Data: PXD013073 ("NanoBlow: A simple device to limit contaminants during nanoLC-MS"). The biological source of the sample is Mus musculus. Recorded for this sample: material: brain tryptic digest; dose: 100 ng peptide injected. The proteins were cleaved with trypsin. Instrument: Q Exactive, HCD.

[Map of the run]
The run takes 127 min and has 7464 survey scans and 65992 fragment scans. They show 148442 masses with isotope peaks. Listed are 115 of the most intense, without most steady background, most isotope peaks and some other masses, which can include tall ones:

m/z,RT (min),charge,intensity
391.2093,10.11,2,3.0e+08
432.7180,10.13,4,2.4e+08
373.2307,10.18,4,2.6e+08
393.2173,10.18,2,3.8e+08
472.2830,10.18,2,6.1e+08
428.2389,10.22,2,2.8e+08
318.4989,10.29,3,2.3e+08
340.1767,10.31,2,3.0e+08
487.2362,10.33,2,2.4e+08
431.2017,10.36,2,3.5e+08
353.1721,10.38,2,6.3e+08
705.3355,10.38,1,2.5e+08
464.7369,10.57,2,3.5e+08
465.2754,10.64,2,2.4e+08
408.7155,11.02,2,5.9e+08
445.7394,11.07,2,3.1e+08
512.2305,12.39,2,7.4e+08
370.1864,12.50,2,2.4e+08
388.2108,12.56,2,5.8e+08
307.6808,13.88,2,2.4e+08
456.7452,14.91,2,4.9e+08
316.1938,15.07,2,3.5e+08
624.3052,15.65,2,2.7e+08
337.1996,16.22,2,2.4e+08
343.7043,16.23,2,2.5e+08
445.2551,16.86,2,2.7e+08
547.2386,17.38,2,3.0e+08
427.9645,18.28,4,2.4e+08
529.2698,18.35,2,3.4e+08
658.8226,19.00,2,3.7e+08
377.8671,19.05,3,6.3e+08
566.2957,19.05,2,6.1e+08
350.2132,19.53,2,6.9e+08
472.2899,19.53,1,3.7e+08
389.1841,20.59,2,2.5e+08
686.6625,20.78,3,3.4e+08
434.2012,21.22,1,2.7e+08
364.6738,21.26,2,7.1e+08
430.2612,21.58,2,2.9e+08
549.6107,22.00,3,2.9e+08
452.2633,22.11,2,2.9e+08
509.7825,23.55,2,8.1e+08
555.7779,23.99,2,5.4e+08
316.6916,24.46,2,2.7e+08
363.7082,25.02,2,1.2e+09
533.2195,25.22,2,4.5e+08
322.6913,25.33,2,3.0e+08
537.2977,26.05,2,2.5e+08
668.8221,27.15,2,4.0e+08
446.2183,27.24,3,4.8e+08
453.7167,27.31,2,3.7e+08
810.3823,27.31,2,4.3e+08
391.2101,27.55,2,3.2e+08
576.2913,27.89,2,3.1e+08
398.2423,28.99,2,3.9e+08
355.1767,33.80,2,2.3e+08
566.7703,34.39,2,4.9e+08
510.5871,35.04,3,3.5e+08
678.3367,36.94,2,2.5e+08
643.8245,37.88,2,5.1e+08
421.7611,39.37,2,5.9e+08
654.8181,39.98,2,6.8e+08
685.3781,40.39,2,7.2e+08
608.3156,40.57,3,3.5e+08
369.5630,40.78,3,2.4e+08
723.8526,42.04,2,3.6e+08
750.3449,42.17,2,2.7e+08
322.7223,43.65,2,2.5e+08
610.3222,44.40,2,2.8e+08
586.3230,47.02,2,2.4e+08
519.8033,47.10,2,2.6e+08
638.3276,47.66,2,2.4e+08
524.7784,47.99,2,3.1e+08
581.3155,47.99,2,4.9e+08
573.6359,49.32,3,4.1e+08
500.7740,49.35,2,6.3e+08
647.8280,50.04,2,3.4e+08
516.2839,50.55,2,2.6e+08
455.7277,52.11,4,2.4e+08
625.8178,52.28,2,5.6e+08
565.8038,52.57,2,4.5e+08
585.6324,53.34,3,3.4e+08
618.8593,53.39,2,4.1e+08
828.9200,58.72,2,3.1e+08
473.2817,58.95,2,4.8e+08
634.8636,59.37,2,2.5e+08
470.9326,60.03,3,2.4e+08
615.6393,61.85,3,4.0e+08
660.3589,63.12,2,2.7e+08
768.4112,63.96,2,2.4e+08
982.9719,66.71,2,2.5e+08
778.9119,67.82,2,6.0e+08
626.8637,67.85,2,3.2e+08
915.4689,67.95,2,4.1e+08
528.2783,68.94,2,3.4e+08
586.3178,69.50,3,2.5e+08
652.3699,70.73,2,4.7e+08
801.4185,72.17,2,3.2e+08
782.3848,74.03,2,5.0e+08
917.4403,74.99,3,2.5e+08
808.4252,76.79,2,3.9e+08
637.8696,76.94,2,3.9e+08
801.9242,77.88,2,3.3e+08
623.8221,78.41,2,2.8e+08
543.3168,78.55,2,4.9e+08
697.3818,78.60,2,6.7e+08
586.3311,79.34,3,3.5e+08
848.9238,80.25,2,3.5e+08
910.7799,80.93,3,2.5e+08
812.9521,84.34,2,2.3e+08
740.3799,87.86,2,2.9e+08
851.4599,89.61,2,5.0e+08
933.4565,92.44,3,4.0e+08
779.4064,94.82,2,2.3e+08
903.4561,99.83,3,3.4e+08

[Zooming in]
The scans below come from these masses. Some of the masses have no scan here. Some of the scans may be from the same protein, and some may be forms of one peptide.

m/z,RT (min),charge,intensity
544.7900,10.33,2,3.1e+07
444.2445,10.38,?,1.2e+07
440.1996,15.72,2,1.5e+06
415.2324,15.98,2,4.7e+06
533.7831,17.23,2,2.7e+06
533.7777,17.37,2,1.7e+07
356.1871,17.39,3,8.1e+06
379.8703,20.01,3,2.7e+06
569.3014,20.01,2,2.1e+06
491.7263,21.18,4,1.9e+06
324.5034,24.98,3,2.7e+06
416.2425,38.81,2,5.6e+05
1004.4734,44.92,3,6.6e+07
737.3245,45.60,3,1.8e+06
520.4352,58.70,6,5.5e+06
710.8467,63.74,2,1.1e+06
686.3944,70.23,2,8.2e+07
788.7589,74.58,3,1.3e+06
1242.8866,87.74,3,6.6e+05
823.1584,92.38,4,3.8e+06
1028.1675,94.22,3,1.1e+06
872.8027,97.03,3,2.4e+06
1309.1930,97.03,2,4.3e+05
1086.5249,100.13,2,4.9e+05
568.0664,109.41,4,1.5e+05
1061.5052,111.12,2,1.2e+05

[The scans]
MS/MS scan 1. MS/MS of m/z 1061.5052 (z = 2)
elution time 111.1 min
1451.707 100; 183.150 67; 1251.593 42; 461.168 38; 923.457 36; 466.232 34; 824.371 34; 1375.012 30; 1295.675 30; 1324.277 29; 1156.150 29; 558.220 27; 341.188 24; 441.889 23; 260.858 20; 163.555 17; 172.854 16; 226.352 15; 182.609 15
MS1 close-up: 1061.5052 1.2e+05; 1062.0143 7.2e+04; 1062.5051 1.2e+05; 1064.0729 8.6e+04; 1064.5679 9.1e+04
Candidate: (-17.03)-QDSFPISLEQAVTDAAMTSK
Est. probability: 0.90
Marked peaks: [(461.168, "b_4"), (466.232, "y_4"), (558.220, "b_5"), (824.371, "y_8"), (923.457, "y_9"), (1251.593, "y_12"), (1451.707, "y_14")]

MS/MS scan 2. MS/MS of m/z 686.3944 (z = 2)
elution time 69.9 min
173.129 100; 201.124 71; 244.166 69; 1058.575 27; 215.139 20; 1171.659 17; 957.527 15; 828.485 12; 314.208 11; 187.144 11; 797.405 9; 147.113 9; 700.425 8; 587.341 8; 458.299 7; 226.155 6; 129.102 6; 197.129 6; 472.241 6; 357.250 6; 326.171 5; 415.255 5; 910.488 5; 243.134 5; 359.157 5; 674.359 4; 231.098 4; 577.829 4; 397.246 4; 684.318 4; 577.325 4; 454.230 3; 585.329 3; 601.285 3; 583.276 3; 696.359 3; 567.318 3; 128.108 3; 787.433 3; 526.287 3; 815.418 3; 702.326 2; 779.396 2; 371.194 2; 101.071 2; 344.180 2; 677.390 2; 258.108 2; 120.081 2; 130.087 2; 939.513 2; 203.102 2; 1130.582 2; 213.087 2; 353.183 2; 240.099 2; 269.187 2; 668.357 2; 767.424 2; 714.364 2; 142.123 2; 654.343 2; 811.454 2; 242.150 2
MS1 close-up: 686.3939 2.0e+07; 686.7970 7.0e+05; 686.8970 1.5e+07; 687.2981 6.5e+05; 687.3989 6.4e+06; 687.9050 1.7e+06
Candidate: SILTEQLETIPK
Est. probability: 0.99
Marked peaks: [(101.071, "imm. Q"), (129.102, "y_1-H2O"), (130.087, "y_1-NH3"), (147.113, "y_1"), (173.129, "a_2"), (187.144, "int(LT-CO)"), (197.129, "int(LT-H2O)"), (201.124, "b_2"), (203.102, "int(TE-CO)"), (213.087, "int(TE-H2O)"), (215.139, "int(LT)"), (226.155, "y_2-H2O"), (231.098, "int(TE)"), (240.099, "int(EQ-H2O)"), (242.150, "int(QL)"), (243.134, "int(LE)"), (244.166, "y_2"), (258.108, "int(EQ)"), (314.208, "b_3"), (326.171, "int(LTE-H2O)"), (344.180, "int(LTE)"), (353.183, "int(EQL-H2O)"), (357.250, "y_3"), (359.157, "int(TEQ)"), (371.194, "int(EQL)"), (397.246, "b_4-H2O"), (415.255, "b_4"), (458.299, "y_4"), (472.241, "int(LTEQ)"), (526.287, "b_5-H2O"), (577.325, "y_10-H2O++"), (577.829, "y_10-H2O++ isotope"), (587.341, "y_5"), (654.343, "b_6-H2O"), (677.390, "precursor-H2O++"), (700.425, "y_6"), (767.424, "b_7-H2O"), (811.454, "y_7-NH3"), (828.485, "y_7"), (939.513, "y_8-H2O"), (957.527, "y_8"), (1058.575, "y_9"), (1171.659, "y_10")]

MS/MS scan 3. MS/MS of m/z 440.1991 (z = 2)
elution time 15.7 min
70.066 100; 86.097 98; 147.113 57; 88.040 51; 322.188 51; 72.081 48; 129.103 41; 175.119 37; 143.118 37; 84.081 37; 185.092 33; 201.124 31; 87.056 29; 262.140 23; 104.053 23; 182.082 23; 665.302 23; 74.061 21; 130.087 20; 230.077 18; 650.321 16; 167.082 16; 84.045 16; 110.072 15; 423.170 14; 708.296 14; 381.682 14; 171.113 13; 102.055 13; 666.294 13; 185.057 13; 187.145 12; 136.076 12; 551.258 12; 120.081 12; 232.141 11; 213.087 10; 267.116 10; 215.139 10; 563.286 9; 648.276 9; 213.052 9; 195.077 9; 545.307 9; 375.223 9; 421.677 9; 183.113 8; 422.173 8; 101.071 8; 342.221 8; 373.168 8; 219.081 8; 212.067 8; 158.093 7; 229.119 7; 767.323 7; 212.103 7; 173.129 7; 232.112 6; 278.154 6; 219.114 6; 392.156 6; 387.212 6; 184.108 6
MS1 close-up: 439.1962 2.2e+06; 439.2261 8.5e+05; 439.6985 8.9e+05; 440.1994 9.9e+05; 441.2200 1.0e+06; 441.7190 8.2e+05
Candidate: DNSGMIDK
Est. probability: 0.98
Marked peaks: [(84.081, "imm. K-NH3"), (86.097, "imm. L/I"), (87.056, "imm. N"), (88.040, "a_1"), (104.053, "imm. M"), (129.103, "y_1-H2O"), (130.087, "y_1-NH3"), (147.113, "y_1"), (212.067, "b_2-H2O"), (213.052, "b_2-NH3"), (230.077, "b_2"), (262.140, "y_2"), (375.223, "y_3"), (563.286, "y_5"), (650.321, "y_6")]

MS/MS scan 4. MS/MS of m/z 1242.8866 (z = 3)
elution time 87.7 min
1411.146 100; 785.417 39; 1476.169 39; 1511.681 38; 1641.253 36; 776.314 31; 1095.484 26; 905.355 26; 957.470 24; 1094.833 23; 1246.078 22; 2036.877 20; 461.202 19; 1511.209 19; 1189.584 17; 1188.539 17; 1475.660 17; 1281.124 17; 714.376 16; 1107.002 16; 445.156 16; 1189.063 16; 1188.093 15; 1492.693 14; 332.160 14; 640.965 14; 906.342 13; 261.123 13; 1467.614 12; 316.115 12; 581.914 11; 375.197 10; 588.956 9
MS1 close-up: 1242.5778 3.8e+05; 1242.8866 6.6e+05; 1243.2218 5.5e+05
Candidate: AEDEPYAEPYADYGGLQEHVYEEIGDAPELEAR as its M+1 isotope
Est. probability: 0.75
Lower-ranked matches: anything else, probability 0.25
Marked peaks: [(261.123, "int(PY)"), (316.115, "b_3"), (332.160, "int(PYA)"), (375.197, "y_3"), (445.156, "b_4"), (461.202, "int(EPYA)"), (714.376, "y_6"), (776.314, "b_7"), (785.417, "y_7"), (905.355, "b_8"), (957.470, "y_9"), (1411.146, "y_25++"), (1475.660, "y_26++"), (1476.169, "y_26++ isotope"), (1511.209, "y_27++"), (1641.253, "y_29++")]

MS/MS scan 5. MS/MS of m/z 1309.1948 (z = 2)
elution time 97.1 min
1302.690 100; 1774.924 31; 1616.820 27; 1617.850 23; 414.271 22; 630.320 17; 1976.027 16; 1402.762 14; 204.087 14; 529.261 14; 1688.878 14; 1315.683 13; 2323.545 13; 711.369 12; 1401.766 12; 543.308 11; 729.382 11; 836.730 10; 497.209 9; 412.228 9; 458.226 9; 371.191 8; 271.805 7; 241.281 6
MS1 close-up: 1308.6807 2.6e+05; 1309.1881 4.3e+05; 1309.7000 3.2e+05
Candidate: LSAGELASLSASQ(+0.98)VPTALTFEEPVAK
Est. probability: 0.80
Lower-ranked matches: anything else, probability 0.20
Marked peaks: [(371.191, "int(AGEL)"), (414.271, "y_4"), (458.226, "b_5"), (543.308, "y_5"), (711.369, "b_8-H2O"), (729.382, "b_8"), (1302.690, "y_12"), (1315.683, "b_14"), (1401.766, "y_13"), (1402.762, "y_13 isotope"), (1617.850, "y_15"), (1688.878, "y_16"), (1976.027, "y_19")]

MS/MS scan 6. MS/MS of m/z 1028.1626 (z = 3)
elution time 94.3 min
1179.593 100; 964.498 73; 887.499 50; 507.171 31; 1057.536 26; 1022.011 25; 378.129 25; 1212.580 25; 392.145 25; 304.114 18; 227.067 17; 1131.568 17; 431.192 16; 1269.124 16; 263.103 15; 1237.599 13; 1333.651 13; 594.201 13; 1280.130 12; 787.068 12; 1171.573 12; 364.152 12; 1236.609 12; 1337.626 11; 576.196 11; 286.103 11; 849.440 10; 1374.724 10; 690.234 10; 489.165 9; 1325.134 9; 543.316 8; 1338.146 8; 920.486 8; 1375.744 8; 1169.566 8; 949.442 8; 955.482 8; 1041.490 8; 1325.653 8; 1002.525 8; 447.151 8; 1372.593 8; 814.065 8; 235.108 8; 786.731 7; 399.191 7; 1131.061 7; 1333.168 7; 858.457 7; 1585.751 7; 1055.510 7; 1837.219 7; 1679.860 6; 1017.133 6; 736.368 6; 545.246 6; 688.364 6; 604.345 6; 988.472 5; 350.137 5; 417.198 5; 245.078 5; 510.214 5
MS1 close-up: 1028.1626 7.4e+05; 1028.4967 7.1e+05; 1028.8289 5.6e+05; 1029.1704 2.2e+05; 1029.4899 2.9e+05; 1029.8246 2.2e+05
Candidate: SDTLQ(+0.98)ISDLLVSESREEFVETC(+57.02)PGELK
Est. probability: 0.15
Lower-ranked matches: SDTLQISDLLVSESREEFVETC(+57.02)PGELK as its M+1 isotope, probability 0.15; anything else, probability 0.70
Marked peaks, taking the likeliest candidate: [(286.103, "b_3-H2O"), (304.114, "b_3"), (399.191, "b_4-H2O"), (417.198, "b_4"), (543.316, "y_5"), (1131.061, "b_20-H2O++"), (1131.568, "b_20-H2O++ isotope"), (1212.580, "y_21++"), (1269.124, "y_22++"), (1325.134, "y_23-NH3++"), (1333.651, "y_23++")]

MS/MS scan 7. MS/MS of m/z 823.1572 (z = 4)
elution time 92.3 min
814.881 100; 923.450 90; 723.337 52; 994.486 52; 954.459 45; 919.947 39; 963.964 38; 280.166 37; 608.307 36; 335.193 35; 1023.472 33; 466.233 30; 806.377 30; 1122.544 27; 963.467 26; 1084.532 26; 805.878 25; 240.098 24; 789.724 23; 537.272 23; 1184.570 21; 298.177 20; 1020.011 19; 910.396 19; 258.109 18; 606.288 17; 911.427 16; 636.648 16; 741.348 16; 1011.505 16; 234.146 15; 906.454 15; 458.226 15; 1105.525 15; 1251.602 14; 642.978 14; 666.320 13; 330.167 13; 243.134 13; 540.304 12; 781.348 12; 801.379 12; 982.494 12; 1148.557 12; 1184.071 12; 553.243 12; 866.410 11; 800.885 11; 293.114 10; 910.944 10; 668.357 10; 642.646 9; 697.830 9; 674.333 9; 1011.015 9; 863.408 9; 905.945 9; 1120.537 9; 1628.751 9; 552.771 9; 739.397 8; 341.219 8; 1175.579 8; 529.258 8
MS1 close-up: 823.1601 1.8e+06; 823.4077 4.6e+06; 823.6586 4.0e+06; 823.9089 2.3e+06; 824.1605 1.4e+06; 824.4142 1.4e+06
Against scan 1, this peptide measures about 1167.60 Da heavier. Shared peaks include scan 1's y_4, y_9 and y_12. Moved by the same mass: scan 1's b_4 to 1628.751 (b_14 here).
Candidate: GQEHTIDELKQDSFPISLEQAVTDAAMTSK
Est. probability: 0.99
Marked peaks: [(234.146, "y_2"), (240.098, "int(QE-H2O)"), (243.134, "int(EL)"), (258.109, "int(QE)"), (280.166, "int(PIS-H2O)"), (298.177, "int(PIS)"), (330.167, "int(TID)"), (335.193, "y_3"), (458.226, "int(SLEQ)"), (466.233, "y_4"), (537.272, "y_5"), (540.304, "int(PISLE)"), (552.771, "y_11-H2O++"), (553.243, "b_5"), (608.307, "y_6"), (642.646, "b_17+++"), (642.978, "b_17+++ isotope"), (666.320, "b_6"), (674.333, "y_13-NH3++"), (697.830, "b_12++"), (723.337, "y_7"), (741.348, "b_13++"), (781.348, "b_7"), (789.724, "b_21+++"), (805.878, "b_14-H2O++"), (806.377, "y_8-H2O"), (814.881, "b_14++"), (863.408, "b_15++"), (910.396, "b_8"), (910.944, "b_16-H2O++"), (911.427, "b_16-NH3++"), (919.947, "b_16++"), (923.450, "y_9"), (954.459, "b_17-H2O++"), (963.467, "b_17++"), (963.964, "b_17++ isotope"), (994.486, "y_10"), (1011.015, "b_18-H2O++"), (1011.505, "b_18-NH3++"), (1020.011, "b_18++"), (1023.472, "b_9"), (1084.532, "b_19++"), (1105.525, "y_11-NH3"), (1122.544, "y_11"), (1148.557, "b_20++"), (1175.579, "b_21-NH3++"), (1184.071, "b_21++"), (1184.570, "b_21++ isotope"), (1251.602, "y_12"), (1628.751, "b_14")]

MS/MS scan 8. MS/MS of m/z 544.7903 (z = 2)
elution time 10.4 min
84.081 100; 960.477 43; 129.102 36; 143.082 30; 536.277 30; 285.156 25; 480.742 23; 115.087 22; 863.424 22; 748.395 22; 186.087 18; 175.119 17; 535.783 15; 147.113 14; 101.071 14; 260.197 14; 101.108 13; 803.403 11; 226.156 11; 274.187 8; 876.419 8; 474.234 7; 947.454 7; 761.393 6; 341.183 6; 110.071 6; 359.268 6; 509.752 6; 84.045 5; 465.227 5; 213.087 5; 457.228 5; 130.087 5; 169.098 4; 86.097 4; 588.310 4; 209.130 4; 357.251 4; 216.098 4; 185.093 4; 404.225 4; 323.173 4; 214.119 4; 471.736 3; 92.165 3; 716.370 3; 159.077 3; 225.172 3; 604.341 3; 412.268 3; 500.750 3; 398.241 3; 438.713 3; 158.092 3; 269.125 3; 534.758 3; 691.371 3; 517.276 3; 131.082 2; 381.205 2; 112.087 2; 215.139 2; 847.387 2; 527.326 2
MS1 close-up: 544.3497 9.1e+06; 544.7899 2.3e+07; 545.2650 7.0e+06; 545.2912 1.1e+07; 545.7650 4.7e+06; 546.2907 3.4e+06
Candidate: KPDGSTVTQR
Est. probability: 0.99
Marked peaks: [(84.045, "imm. Q-NH3"), (84.081, "imm. K-NH3"), (101.071, "imm. Q"), (101.108, "a_1"), (112.087, "imm. R-NH3"), (158.092, "y_1-NH3"), (175.119, "y_1"), (209.130, "b_2-NH3"), (226.156, "b_2"), (323.173, "b_3-H2O"), (341.183, "b_3"), (404.225, "y_3"), (471.736, "y_9-H2O++"), (480.742, "y_9++"), (535.783, "precursor-H2O++"), (536.277, "precursor-NH3++"), (604.341, "y_5"), (691.371, "y_6"), (748.395, "y_7"), (863.424, "y_8"), (960.477, "y_9")]

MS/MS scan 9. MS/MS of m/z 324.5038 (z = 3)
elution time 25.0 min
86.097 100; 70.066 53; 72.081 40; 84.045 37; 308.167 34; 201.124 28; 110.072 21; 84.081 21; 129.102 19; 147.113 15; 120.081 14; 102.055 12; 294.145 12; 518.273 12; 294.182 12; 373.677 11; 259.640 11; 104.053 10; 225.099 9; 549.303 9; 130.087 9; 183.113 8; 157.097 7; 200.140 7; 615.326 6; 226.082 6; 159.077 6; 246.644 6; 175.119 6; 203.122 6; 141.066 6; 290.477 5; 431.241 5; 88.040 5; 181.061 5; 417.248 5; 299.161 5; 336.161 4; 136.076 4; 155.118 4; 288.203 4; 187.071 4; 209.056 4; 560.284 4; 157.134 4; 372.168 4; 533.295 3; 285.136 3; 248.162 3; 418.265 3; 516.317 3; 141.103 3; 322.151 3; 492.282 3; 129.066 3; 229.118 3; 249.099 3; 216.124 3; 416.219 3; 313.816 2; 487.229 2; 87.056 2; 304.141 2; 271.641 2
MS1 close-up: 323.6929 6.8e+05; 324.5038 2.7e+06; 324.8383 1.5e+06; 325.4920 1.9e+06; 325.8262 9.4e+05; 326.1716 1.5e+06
Candidate: ENLPSHFK
Est. probability: 0.99
Marked peaks: [(70.066, "imm. P"), (84.045, "imm. E-H2O"), (84.081, "imm. K-NH3"), (86.097, "imm. L/I"), (87.056, "imm. N"), (102.055, "a_1"), (110.072, "imm. H"), (120.081, "imm. F"), (129.102, "y_1-H2O"), (130.087, "y_1-NH3"), (147.113, "y_1"), (216.124, "y_3++"), (225.099, "int(SH)"), (226.082, "b_2-H2O"), (259.640, "y_4++"), (285.136, "int(HF)"), (294.182, "y_2"), (299.161, "y_5-H2O++"), (304.141, "int(PSH-H2O)"), (308.167, "y_5++"), (322.151, "int(PSH)"), (372.168, "int(SHF)"), (431.241, "y_3"), (518.273, "y_4"), (615.326, "y_5")]

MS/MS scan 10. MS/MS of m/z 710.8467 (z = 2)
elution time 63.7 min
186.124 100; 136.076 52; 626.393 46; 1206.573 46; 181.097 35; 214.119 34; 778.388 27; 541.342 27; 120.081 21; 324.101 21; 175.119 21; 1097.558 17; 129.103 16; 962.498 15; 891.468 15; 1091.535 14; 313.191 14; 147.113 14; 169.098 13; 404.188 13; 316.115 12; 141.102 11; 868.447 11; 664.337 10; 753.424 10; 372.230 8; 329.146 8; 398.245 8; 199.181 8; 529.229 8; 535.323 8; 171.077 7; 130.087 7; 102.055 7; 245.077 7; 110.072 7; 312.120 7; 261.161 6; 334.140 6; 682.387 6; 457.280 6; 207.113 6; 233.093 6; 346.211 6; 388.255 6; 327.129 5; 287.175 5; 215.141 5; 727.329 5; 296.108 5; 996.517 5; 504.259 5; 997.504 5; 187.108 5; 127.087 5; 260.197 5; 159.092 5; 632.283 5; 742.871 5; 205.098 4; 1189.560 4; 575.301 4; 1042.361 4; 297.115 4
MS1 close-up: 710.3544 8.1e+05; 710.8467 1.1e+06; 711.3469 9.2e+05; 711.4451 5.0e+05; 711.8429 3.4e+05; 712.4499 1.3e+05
Candidate: YC(+57.02)TQDAFFQIK
Est. probability: 0.90
Marked peaks: [(120.081, "imm. F"), (129.103, "y_1-H2O"), (130.087, "y_1-NH3"), (136.076, "imm. Y"), (147.113, "y_1"), (260.197, "y_2"), (296.108, "a_2"), (324.101, "b_2"), (334.140, "int(DAF)"), (388.255, "y_3"), (535.323, "y_4"), (682.387, "y_5"), (753.424, "y_6"), (868.447, "y_7"), (996.517, "y_8"), (1097.558, "y_9")]
Probable second peptide in the scan: NVDEAINFINDR (2+), giving y_1 175.119, b_2 214.119, b_3 329.146, y_3 404.188, y_5 664.337, y_6 778.388, y_7 891.468, y_8 962.498, y_10 1206.573

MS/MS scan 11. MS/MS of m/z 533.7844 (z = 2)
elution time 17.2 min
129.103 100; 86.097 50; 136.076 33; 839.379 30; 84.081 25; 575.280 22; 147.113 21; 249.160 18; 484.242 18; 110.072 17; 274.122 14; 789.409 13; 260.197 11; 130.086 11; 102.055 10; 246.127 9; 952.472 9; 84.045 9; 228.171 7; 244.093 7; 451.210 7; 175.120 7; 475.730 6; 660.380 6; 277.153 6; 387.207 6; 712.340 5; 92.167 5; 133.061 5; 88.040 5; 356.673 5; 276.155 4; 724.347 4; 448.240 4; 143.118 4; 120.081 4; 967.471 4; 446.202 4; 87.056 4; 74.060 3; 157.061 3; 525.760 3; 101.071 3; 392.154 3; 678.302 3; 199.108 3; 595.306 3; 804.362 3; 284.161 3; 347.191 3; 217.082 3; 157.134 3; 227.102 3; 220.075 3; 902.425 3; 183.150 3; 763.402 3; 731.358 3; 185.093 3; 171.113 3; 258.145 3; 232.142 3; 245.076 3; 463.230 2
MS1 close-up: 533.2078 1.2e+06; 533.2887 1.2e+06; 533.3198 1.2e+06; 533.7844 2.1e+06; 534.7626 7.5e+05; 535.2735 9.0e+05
Candidate: VKDEFTAEK
Est. probability: 0.90
Marked peaks: [(74.060, "imm. T"), (84.045, "imm. E-H2O"), (84.081, "imm. K-NH3"), (88.040, "imm. D"), (102.055, "imm. E"), (120.081, "imm. F"), (129.103, "y_1-H2O"), (130.086, "y_1-NH3"), (147.113, "y_1"), (228.171, "b_2"), (258.145, "y_2-H2O"), (276.155, "y_2"), (347.191, "y_3"), (448.240, "y_4"), (475.730, "y_8-NH3++"), (484.242, "y_8++"), (595.306, "y_5"), (724.347, "y_6"), (839.379, "y_7"), (902.425, "b_8-H2O"), (967.471, "y_8")]

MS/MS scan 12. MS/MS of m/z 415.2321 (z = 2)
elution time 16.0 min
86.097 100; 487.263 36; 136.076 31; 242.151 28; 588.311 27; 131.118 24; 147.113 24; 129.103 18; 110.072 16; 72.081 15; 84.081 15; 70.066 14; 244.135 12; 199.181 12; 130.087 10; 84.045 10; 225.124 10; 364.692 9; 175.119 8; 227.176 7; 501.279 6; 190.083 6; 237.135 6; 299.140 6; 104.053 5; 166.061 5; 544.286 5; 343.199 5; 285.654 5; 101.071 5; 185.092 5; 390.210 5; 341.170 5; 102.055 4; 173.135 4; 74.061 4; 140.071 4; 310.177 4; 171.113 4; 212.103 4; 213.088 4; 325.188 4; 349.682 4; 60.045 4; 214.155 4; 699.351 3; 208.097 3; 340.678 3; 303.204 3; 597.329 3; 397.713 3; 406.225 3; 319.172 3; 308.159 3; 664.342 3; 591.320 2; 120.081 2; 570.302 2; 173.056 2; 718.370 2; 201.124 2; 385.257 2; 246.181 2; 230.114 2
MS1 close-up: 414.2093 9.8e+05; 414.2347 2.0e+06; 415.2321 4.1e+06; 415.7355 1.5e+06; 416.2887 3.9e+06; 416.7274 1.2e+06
Candidate: LQTPASGR
Est. probability: 0.99
Marked peaks: [(60.045, "imm. S"), (70.066, "imm. P"), (74.061, "imm. T"), (84.045, "imm. Q-NH3"), (86.097, "imm. L/I"), (101.071, "imm. Q"), (175.119, "y_1"), (212.103, "int(QT-H2O)"), (214.155, "a_2"), (225.124, "b_2-NH3"), (230.114, "int(QT)"), (242.151, "b_2"), (244.135, "y_5++"), (285.654, "y_6-H2O++"), (319.172, "y_3"), (325.188, "b_3-H2O"), (343.199, "b_3"), (349.682, "y_7-H2O++"), (390.210, "y_4"), (406.225, "precursor-H2O++"), (487.263, "y_5"), (570.302, "y_6-H2O"), (588.311, "y_6")]

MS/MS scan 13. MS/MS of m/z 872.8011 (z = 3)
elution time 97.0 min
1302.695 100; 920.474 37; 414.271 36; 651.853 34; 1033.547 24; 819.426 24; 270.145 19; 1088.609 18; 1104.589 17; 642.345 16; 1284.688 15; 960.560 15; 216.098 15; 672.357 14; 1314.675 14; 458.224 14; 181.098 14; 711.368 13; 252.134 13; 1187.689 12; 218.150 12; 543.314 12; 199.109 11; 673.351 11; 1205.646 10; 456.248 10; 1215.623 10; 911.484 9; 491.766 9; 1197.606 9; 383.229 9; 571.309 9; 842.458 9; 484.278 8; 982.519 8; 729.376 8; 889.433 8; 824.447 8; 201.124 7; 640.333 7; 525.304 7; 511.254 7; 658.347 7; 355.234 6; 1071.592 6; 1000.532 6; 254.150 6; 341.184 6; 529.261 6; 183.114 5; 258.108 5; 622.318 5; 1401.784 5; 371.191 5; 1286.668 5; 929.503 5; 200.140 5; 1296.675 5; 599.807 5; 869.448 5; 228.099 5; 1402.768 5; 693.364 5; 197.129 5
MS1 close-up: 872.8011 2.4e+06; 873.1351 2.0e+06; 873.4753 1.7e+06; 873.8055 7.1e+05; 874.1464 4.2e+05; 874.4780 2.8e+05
Candidate: LSAGELASLSASQVPTALTFEEPVAK
Est. probability: 0.99
Marked peaks: [(181.098, "int(PT-H2O)"), (183.114, "b_2-H2O"), (197.129, "int(VP)"), (199.109, "int(PT)"), (200.140, "y_2-H2O"), (201.124, "b_2"), (216.098, "int(SQ)"), (218.150, "y_2"), (252.134, "int(PTA-H2O)"), (254.150, "b_3-H2O"), (258.108, "int(AGE)"), (270.145, "int(PTA)"), (371.191, "int(AGEL)"), (383.229, "int(PTAL)"), (414.271, "y_4"), (458.224, "b_5"), (484.278, "int(PTALT)"), (525.304, "y_5-H2O"), (543.314, "y_5"), (571.309, "b_6"), (642.345, "b_7"), (651.853, "y_12++"), (672.357, "y_6"), (711.368, "b_8-H2O"), (729.376, "b_8"), (819.426, "y_7"), (824.447, "b_9-H2O"), (842.458, "b_9"), (911.484, "b_10-H2O"), (920.474, "y_8"), (929.503, "b_10"), (982.519, "b_11-H2O"), (1000.532, "b_11"), (1033.547, "y_9"), (1104.589, "y_10"), (1197.606, "b_13-H2O"), (1205.646, "y_11"), (1215.623, "b_13"), (1284.688, "y_12-H2O"), (1296.675, "b_14-H2O"), (1302.695, "y_12"), (1314.675, "b_14")]

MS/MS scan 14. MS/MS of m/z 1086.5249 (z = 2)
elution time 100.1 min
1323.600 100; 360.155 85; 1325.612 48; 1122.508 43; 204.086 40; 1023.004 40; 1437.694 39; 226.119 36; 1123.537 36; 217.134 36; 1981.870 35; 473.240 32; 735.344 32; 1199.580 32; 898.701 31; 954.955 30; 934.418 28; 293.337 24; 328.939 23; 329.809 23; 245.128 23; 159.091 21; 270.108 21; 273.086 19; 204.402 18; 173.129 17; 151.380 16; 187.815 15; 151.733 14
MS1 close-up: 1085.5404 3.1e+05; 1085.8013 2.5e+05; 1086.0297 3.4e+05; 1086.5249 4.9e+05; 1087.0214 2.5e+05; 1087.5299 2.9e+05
Candidate: unassigned

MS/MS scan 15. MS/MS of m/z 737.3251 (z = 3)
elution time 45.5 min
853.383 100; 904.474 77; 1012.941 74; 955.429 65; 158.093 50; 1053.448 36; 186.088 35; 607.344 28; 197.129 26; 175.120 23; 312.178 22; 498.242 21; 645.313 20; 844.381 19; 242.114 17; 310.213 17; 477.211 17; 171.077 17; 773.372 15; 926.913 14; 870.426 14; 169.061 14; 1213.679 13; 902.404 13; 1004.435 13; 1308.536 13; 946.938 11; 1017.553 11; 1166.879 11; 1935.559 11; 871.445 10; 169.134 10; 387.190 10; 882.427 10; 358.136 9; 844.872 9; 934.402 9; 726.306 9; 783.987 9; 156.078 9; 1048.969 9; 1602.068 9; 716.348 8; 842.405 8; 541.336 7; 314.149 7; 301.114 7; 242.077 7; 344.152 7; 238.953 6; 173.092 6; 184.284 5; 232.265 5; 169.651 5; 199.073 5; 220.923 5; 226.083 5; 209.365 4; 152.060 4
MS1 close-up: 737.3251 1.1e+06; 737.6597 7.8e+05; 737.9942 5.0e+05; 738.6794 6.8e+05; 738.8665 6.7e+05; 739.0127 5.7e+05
Candidate: NAN(+0.98)GFPYREEEEGAFGEHR
Est. probability: 0.99
Marked peaks: [(158.093, "a_2"), (169.061, "b_2-NH3"), (175.120, "y_1"), (186.088, "b_2"), (301.114, "b_3"), (312.178, "y_2"), (358.136, "b_4"), (387.190, "y_7++"), (498.242, "y_4"), (645.313, "y_5"), (716.348, "y_6"), (773.372, "y_7"), (844.381, "y_14-H2O++"), (844.872, "y_14-NH3++"), (853.383, "y_14++"), (902.404, "y_8"), (926.913, "y_15++"), (955.429, "y_16++"), (1004.435, "y_17-NH3++"), (1012.941, "y_17++")]

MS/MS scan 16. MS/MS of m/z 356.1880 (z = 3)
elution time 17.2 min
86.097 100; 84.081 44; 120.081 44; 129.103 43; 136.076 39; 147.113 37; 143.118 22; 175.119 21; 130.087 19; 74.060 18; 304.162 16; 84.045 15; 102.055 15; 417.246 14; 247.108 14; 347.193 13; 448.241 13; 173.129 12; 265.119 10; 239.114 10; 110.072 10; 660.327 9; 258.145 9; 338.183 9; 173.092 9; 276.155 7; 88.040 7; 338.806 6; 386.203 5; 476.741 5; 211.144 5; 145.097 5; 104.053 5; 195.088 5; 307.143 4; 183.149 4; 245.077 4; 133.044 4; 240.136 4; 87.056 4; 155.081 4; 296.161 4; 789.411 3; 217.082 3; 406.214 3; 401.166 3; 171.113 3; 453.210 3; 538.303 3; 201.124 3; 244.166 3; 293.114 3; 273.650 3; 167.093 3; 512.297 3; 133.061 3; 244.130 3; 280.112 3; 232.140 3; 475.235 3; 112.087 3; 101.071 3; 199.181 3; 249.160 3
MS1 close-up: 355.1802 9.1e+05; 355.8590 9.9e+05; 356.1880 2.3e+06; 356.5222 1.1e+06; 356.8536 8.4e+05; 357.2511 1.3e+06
The same neutral mass as scan 11, in a different charge state and at about the same time. Recurring here: scan 11's y_1, y_2, y_3 and y_4.
Candidate: VKDEFTAEK
Est. probability: 0.99
Marked peaks: [(74.060, "y_1++"), (84.045, "imm. E-H2O"), (84.081, "imm. K-NH3"), (88.040, "imm. D"), (102.055, "imm. E"), (120.081, "imm. F"), (129.103, "y_1-H2O"), (130.087, "y_1-NH3"), (147.113, "y_1"), (211.144, "b_2-NH3"), (258.145, "y_2-H2O"), (276.155, "y_2"), (347.193, "y_3"), (448.241, "y_4"), (475.235, "y_8-H2O++")]

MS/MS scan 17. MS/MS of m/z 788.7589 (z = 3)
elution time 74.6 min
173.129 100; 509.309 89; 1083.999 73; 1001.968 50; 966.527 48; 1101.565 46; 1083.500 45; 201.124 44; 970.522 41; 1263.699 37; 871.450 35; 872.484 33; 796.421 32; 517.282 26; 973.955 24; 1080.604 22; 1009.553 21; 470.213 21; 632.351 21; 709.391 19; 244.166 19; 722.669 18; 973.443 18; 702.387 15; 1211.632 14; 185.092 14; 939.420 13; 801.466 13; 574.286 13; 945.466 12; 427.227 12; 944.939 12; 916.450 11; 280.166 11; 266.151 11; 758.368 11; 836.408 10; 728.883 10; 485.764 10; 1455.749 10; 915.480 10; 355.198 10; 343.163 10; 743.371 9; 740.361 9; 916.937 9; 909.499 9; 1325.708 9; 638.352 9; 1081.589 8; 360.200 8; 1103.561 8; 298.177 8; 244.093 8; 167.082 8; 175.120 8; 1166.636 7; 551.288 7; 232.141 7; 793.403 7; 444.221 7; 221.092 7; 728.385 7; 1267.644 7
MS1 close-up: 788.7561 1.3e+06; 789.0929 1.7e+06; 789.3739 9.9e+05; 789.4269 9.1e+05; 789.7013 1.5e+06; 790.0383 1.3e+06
Candidate: KQSTEPSIVMPSIGLSAEPPAPK
Est. probability: 0.99
Marked peaks: [(167.082, "int(PS-H2O)"), (173.129, "int(SI-CO)"), (185.092, "int(PS)"), (201.124, "int(SI)"), (244.166, "y_2"), (266.151, "int(PPA)"), (298.177, "y_3-NH3"), (355.198, "y_7++"), (427.227, "b_4-H2O"), (485.764, "b_9++"), (509.309, "y_5"), (551.288, "b_10++"), (574.286, "b_5"), (632.351, "y_13++"), (638.352, "y_6"), (709.391, "y_7"), (728.385, "b_14++"), (728.883, "b_14++ isotope"), (740.361, "b_7-H2O"), (758.368, "b_7"), (796.421, "y_8"), (871.450, "b_8"), (909.499, "y_9"), (966.527, "y_10"), (970.522, "b_9"), (1101.565, "b_10"), (1166.636, "y_12"), (1263.699, "y_13"), (1267.644, "b_12-H2O"), (1455.749, "b_14")]

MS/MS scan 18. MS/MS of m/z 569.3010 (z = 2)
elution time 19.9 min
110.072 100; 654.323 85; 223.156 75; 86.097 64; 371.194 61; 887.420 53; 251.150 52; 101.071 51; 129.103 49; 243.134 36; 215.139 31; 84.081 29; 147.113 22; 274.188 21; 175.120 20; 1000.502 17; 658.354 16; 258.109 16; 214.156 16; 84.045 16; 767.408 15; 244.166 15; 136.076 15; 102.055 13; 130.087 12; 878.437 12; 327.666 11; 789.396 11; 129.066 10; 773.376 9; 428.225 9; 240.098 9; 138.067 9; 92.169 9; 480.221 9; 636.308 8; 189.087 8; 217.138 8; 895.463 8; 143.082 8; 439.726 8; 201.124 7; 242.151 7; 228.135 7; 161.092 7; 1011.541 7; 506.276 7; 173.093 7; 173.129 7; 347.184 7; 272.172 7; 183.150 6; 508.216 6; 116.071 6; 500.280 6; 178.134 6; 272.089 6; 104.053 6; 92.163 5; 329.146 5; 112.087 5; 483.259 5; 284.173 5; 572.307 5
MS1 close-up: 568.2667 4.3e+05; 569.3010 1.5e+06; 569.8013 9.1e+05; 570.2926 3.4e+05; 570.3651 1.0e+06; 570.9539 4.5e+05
Candidate: LEQIPEGSHK
Est. probability: 0.99
Marked peaks: [(84.045, "imm. E-H2O"), (84.081, "imm. K-NH3"), (86.097, "imm. L/I"), (101.071, "imm. Q"), (102.055, "imm. E"), (110.072, "imm. H"), (129.103, "y_1-H2O"), (130.087, "y_1-NH3"), (147.113, "y_1"), (214.156, "int(QI-CO)"), (215.139, "a_2"), (240.098, "int(EQ-H2O)"), (242.151, "int(QI)"), (243.134, "b_2"), (258.109, "int(EQ)"), (284.173, "y_2"), (327.666, "y_6++"), (371.194, "b_3"), (428.225, "y_4"), (439.726, "y_8-NH3++"), (508.216, "int(PEGSH)"), (636.308, "y_6-H2O"), (654.323, "y_6"), (767.408, "b_7"), (878.437, "y_8-NH3"), (895.463, "y_8")]
Probable second peptide in the scan: HINDSAPEVR (2+), giving y_1 175.120, b_2 251.150, y_2 274.188, b_4 480.221, y_6 658.354, y_7 773.376, y_8 887.420

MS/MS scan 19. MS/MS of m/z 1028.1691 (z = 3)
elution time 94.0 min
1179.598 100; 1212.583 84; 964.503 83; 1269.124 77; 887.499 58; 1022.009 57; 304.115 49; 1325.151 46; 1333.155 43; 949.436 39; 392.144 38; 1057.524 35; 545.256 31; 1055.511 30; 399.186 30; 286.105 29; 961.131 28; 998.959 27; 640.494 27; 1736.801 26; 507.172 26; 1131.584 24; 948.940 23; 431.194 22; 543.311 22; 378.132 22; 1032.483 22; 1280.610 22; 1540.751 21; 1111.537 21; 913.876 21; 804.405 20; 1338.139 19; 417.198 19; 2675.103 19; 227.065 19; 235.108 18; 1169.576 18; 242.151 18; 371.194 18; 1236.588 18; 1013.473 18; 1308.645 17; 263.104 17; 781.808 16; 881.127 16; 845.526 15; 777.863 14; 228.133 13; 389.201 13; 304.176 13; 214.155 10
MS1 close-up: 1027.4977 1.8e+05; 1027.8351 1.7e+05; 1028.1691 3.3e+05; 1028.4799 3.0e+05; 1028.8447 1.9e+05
Candidate: SDTLQISDLLVSESREEFVETC(+57.02)PGELK as its M+1 isotope
Est. probability: 0.40
Lower-ranked matches: anything else, probability 0.60
Marked peaks: [(286.105, "b_3-H2O"), (304.115, "b_3"), (389.201, "a_4"), (399.186, "b_4-H2O"), (417.198, "b_4"), (543.311, "y_5"), (545.256, "b_5"), (948.940, "y_16++"), (949.436, "y_16++ isotope"), (1111.537, "y_19++"), (1212.583, "y_21++"), (1269.124, "y_22++"), (1333.155, "y_23++"), (1338.139, "b_24-H2O++")]

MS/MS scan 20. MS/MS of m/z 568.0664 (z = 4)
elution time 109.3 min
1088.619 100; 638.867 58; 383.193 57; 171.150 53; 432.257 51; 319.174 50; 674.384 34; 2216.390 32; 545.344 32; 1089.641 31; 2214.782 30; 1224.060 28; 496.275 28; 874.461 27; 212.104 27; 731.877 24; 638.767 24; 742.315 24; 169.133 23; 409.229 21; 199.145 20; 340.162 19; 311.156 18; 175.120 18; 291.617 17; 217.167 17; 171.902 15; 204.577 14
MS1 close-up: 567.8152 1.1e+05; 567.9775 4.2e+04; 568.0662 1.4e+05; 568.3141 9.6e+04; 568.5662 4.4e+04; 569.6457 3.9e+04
Candidate: VVPVADIITPNQFEAELLSGR as its M+1 isotope
Est. probability: 0.75
Lower-ranked matches: VVPVADIITPN(+0.98)QFEAELLSGR, probability 0.10; anything else, probability 0.15
Marked peaks, taking the likeliest candidate: [(171.150, "a_2"), (175.120, "y_1"), (199.145, "b_2"), (319.174, "y_3"), (340.162, "int(PNQ)"), (383.193, "int(PVAD)"), (432.257, "y_4"), (496.275, "int(PVADI)"), (545.344, "y_5"), (674.384, "y_6"), (874.461, "y_8")]

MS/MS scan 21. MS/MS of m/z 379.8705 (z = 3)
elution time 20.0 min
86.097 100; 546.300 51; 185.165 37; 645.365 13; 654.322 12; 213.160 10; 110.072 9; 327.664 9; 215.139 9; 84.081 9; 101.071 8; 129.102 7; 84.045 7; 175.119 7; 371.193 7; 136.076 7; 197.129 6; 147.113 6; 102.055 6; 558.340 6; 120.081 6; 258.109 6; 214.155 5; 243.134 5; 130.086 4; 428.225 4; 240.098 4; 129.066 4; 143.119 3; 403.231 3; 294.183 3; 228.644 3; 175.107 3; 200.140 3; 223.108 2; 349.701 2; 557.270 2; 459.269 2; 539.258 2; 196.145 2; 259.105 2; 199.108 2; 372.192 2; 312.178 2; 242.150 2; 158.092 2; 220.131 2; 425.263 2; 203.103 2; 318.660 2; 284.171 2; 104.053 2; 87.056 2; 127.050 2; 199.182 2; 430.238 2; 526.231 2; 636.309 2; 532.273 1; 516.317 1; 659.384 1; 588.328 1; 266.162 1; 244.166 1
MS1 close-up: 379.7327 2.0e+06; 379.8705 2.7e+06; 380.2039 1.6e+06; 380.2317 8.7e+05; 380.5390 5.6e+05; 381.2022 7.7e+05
Same neutral mass as scan 18, in a different charge state and at about the same time. Recurring here: scan 18's b_2, b_3, y_1, y_2, y_4, y_6 and y_6++.
Candidate: LEQIPEGSHK
Est. probability: 0.99
Marked peaks: [(84.045, "imm. E-H2O"), (84.081, "imm. K-NH3"), (86.097, "imm. L/I"), (101.071, "imm. Q"), (102.055, "imm. E"), (110.072, "imm. H"), (129.102, "y_1-H2O"), (130.086, "y_1-NH3"), (147.113, "y_1"), (214.155, "int(QI-CO)"), (215.139, "a_2"), (240.098, "int(EQ-H2O)"), (242.150, "int(QI)"), (243.134, "b_2"), (258.109, "int(EQ)"), (266.162, "y_2-H2O"), (284.171, "y_2"), (318.660, "y_6-H2O++"), (327.664, "y_6++"), (371.193, "b_3"), (428.225, "y_4"), (539.258, "y_5-H2O"), (557.270, "y_5"), (636.309, "y_6-H2O"), (654.322, "y_6")]

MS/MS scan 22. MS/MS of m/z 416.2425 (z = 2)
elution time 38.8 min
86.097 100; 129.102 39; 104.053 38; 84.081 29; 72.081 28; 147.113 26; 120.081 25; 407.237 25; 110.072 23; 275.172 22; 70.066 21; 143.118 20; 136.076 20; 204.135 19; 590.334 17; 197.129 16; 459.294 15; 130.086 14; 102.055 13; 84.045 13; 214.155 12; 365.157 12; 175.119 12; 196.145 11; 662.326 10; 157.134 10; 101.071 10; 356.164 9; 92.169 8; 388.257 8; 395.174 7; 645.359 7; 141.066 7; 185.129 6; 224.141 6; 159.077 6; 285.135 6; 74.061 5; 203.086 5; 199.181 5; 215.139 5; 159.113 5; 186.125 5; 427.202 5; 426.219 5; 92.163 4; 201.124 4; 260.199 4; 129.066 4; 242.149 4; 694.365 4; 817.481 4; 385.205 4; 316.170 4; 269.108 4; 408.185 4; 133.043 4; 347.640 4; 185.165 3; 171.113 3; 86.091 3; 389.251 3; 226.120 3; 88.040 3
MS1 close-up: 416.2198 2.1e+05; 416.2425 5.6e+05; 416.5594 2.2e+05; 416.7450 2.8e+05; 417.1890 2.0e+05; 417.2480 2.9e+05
Candidate: QLMALAGK
Est. probability: 0.99
Marked peaks: [(84.045, "imm. Q-NH3"), (84.081, "imm. K-NH3"), (86.097, "imm. L/I"), (101.071, "a_1"), (104.053, "imm. M"), (129.066, "int(AG)"), (129.102, "y_1-H2O"), (130.086, "y_1-NH3"), (147.113, "y_1"), (157.134, "int(AL-CO)"), (185.129, "int(AL)"), (186.125, "y_2-H2O"), (203.086, "int(MA)"), (204.135, "y_2"), (214.155, "a_2"), (224.141, "b_2-H2O"), (242.149, "b_2"), (275.172, "y_3"), (316.170, "int(LMA)"), (356.164, "b_3-NH3"), (388.257, "y_4"), (407.237, "precursor-H2O++"), (426.219, "b_4-H2O"), (427.202, "b_4-NH3"), (459.294, "y_5"), (590.334, "y_6")]

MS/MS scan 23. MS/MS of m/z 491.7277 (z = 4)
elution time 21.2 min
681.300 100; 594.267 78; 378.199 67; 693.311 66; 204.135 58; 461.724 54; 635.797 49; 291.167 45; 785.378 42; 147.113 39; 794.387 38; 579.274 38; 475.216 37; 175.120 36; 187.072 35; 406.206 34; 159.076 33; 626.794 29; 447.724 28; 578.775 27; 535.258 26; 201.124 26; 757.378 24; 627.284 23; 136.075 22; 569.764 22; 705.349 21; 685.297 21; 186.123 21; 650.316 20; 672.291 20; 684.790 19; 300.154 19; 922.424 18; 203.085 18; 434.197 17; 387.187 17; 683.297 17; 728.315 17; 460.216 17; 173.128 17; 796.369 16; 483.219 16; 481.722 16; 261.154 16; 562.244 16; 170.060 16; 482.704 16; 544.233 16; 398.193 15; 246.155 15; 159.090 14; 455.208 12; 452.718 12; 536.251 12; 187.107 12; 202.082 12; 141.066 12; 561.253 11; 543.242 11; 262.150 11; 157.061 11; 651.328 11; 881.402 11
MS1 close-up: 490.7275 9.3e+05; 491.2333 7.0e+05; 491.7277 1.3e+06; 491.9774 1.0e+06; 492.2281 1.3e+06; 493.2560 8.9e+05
Candidate: EREEQIHFSNDSNSSGK
Est. probability: 0.99
Marked peaks: [(147.113, "y_1"), (186.123, "y_2-H2O"), (187.107, "y_2-NH3"), (202.082, "int(SN)"), (204.135, "y_2"), (291.167, "y_3"), (378.199, "y_4"), (452.718, "b_7-H2O++"), (461.724, "b_7++"), (475.216, "y_5-NH3"), (535.258, "b_8++"), (544.233, "b_4"), (562.244, "y_6-NH3"), (569.764, "b_9-H2O++"), (578.775, "b_9++"), (579.274, "y_6"), (626.794, "b_10-H2O++"), (627.284, "b_10-NH3++"), (635.797, "b_10++"), (672.291, "b_5"), (684.790, "b_11-NH3++"), (685.297, "b_11-NH3++ isotope"), (693.311, "b_11++"), (728.315, "b_12-NH3++"), (785.378, "b_6")]
Probable second peptide in the scan: ADLSGMSGSR (2+), giving y_1 175.120, b_2 187.072, y_2 262.150, b_3 300.154, b_4 387.187, y_4 406.206, y_6 594.267, y_7 681.300, y_8 794.387

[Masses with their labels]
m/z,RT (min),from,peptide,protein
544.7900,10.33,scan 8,KPDGSTVTQR,Pdxk
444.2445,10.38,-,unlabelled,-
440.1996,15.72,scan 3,DNSGMIDK,Pdcd6
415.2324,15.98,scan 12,LQTPASGR,Prxl2a
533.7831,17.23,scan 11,VKDEFTAEK,Map2
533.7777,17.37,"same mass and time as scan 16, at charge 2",VKDEFTAEK,Map2
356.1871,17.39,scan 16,VKDEFTAEK,Map2
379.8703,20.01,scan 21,LEQIPEGSHK,Map4
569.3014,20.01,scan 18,LEQIPEGSHK,Map4
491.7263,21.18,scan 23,EREEQIHFSNDSNSSGK,Map4
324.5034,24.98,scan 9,ENLPSHFK,Pip4k2c
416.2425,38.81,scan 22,QLMALAGK,Map4
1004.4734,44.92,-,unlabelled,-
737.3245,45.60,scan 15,NAN(+0.98)GFPYREEEEGAFGEHR,Map2
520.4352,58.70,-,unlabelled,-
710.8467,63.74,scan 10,YC(+57.02)TQDAFFQIK,Ech1
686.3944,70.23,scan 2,SILTEQLETIPK,Map2
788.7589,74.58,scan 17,KQSTEPSIVMPSIGLSAEPPAPK,Map2
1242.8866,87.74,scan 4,AEDEPYAEPYADYGGLQEHVYEEIGDAPELEAR as its M+1 isotope (uncertain),"Apba1, if the peptide is right"
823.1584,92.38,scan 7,GQEHTIDELKQDSFPISLEQAVTDAAMTSK,Map2
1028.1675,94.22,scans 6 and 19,SDTLQISDLLVSESREEFVETC(+57.02)PGELK as its M+1 isotope (only a guess),"Map2, if the peptide is right"
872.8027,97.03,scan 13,LSAGELASLSASQVPTALTFEEPVAK,Map4
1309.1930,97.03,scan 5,LSAGELASLSASQ(+0.98)VPTALTFEEPVAK (uncertain),"Map4, if the peptide is right"
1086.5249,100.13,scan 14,unlabelled,-
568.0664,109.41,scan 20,VVPVADIITPNQFEAELLSGR as its M+1 isotope (uncertain),Pdxk
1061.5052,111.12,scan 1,(-17.03)-QDSFPISLEQAVTDAAMTSK,Map2

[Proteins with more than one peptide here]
- Scans 1, 2, 7, 11, 15, 16 and 17: 6 peptides of Microtubule-associated protein 2 (Map2, P20357). These scans cover residues 44-62, 236-258, 484-513, 927-935 and 1403-1414 of its 1828 residues. Scans 6 and 19 may belong here too.
- Scans 8 and 20: 2 peptides of Pyridoxal kinase (Pdxk, Q8K183). These scans cover residues 140-160 and 209-218 of its 312 residues.
- Scans 13, 18, 21, 22 and 23: 4 peptides of Microtubule-associated protein (Map4, E9PZ43). These scans cover residues 365-407, 421-430 and 455-462 of its 933 residues. Scan 5 may belong here too.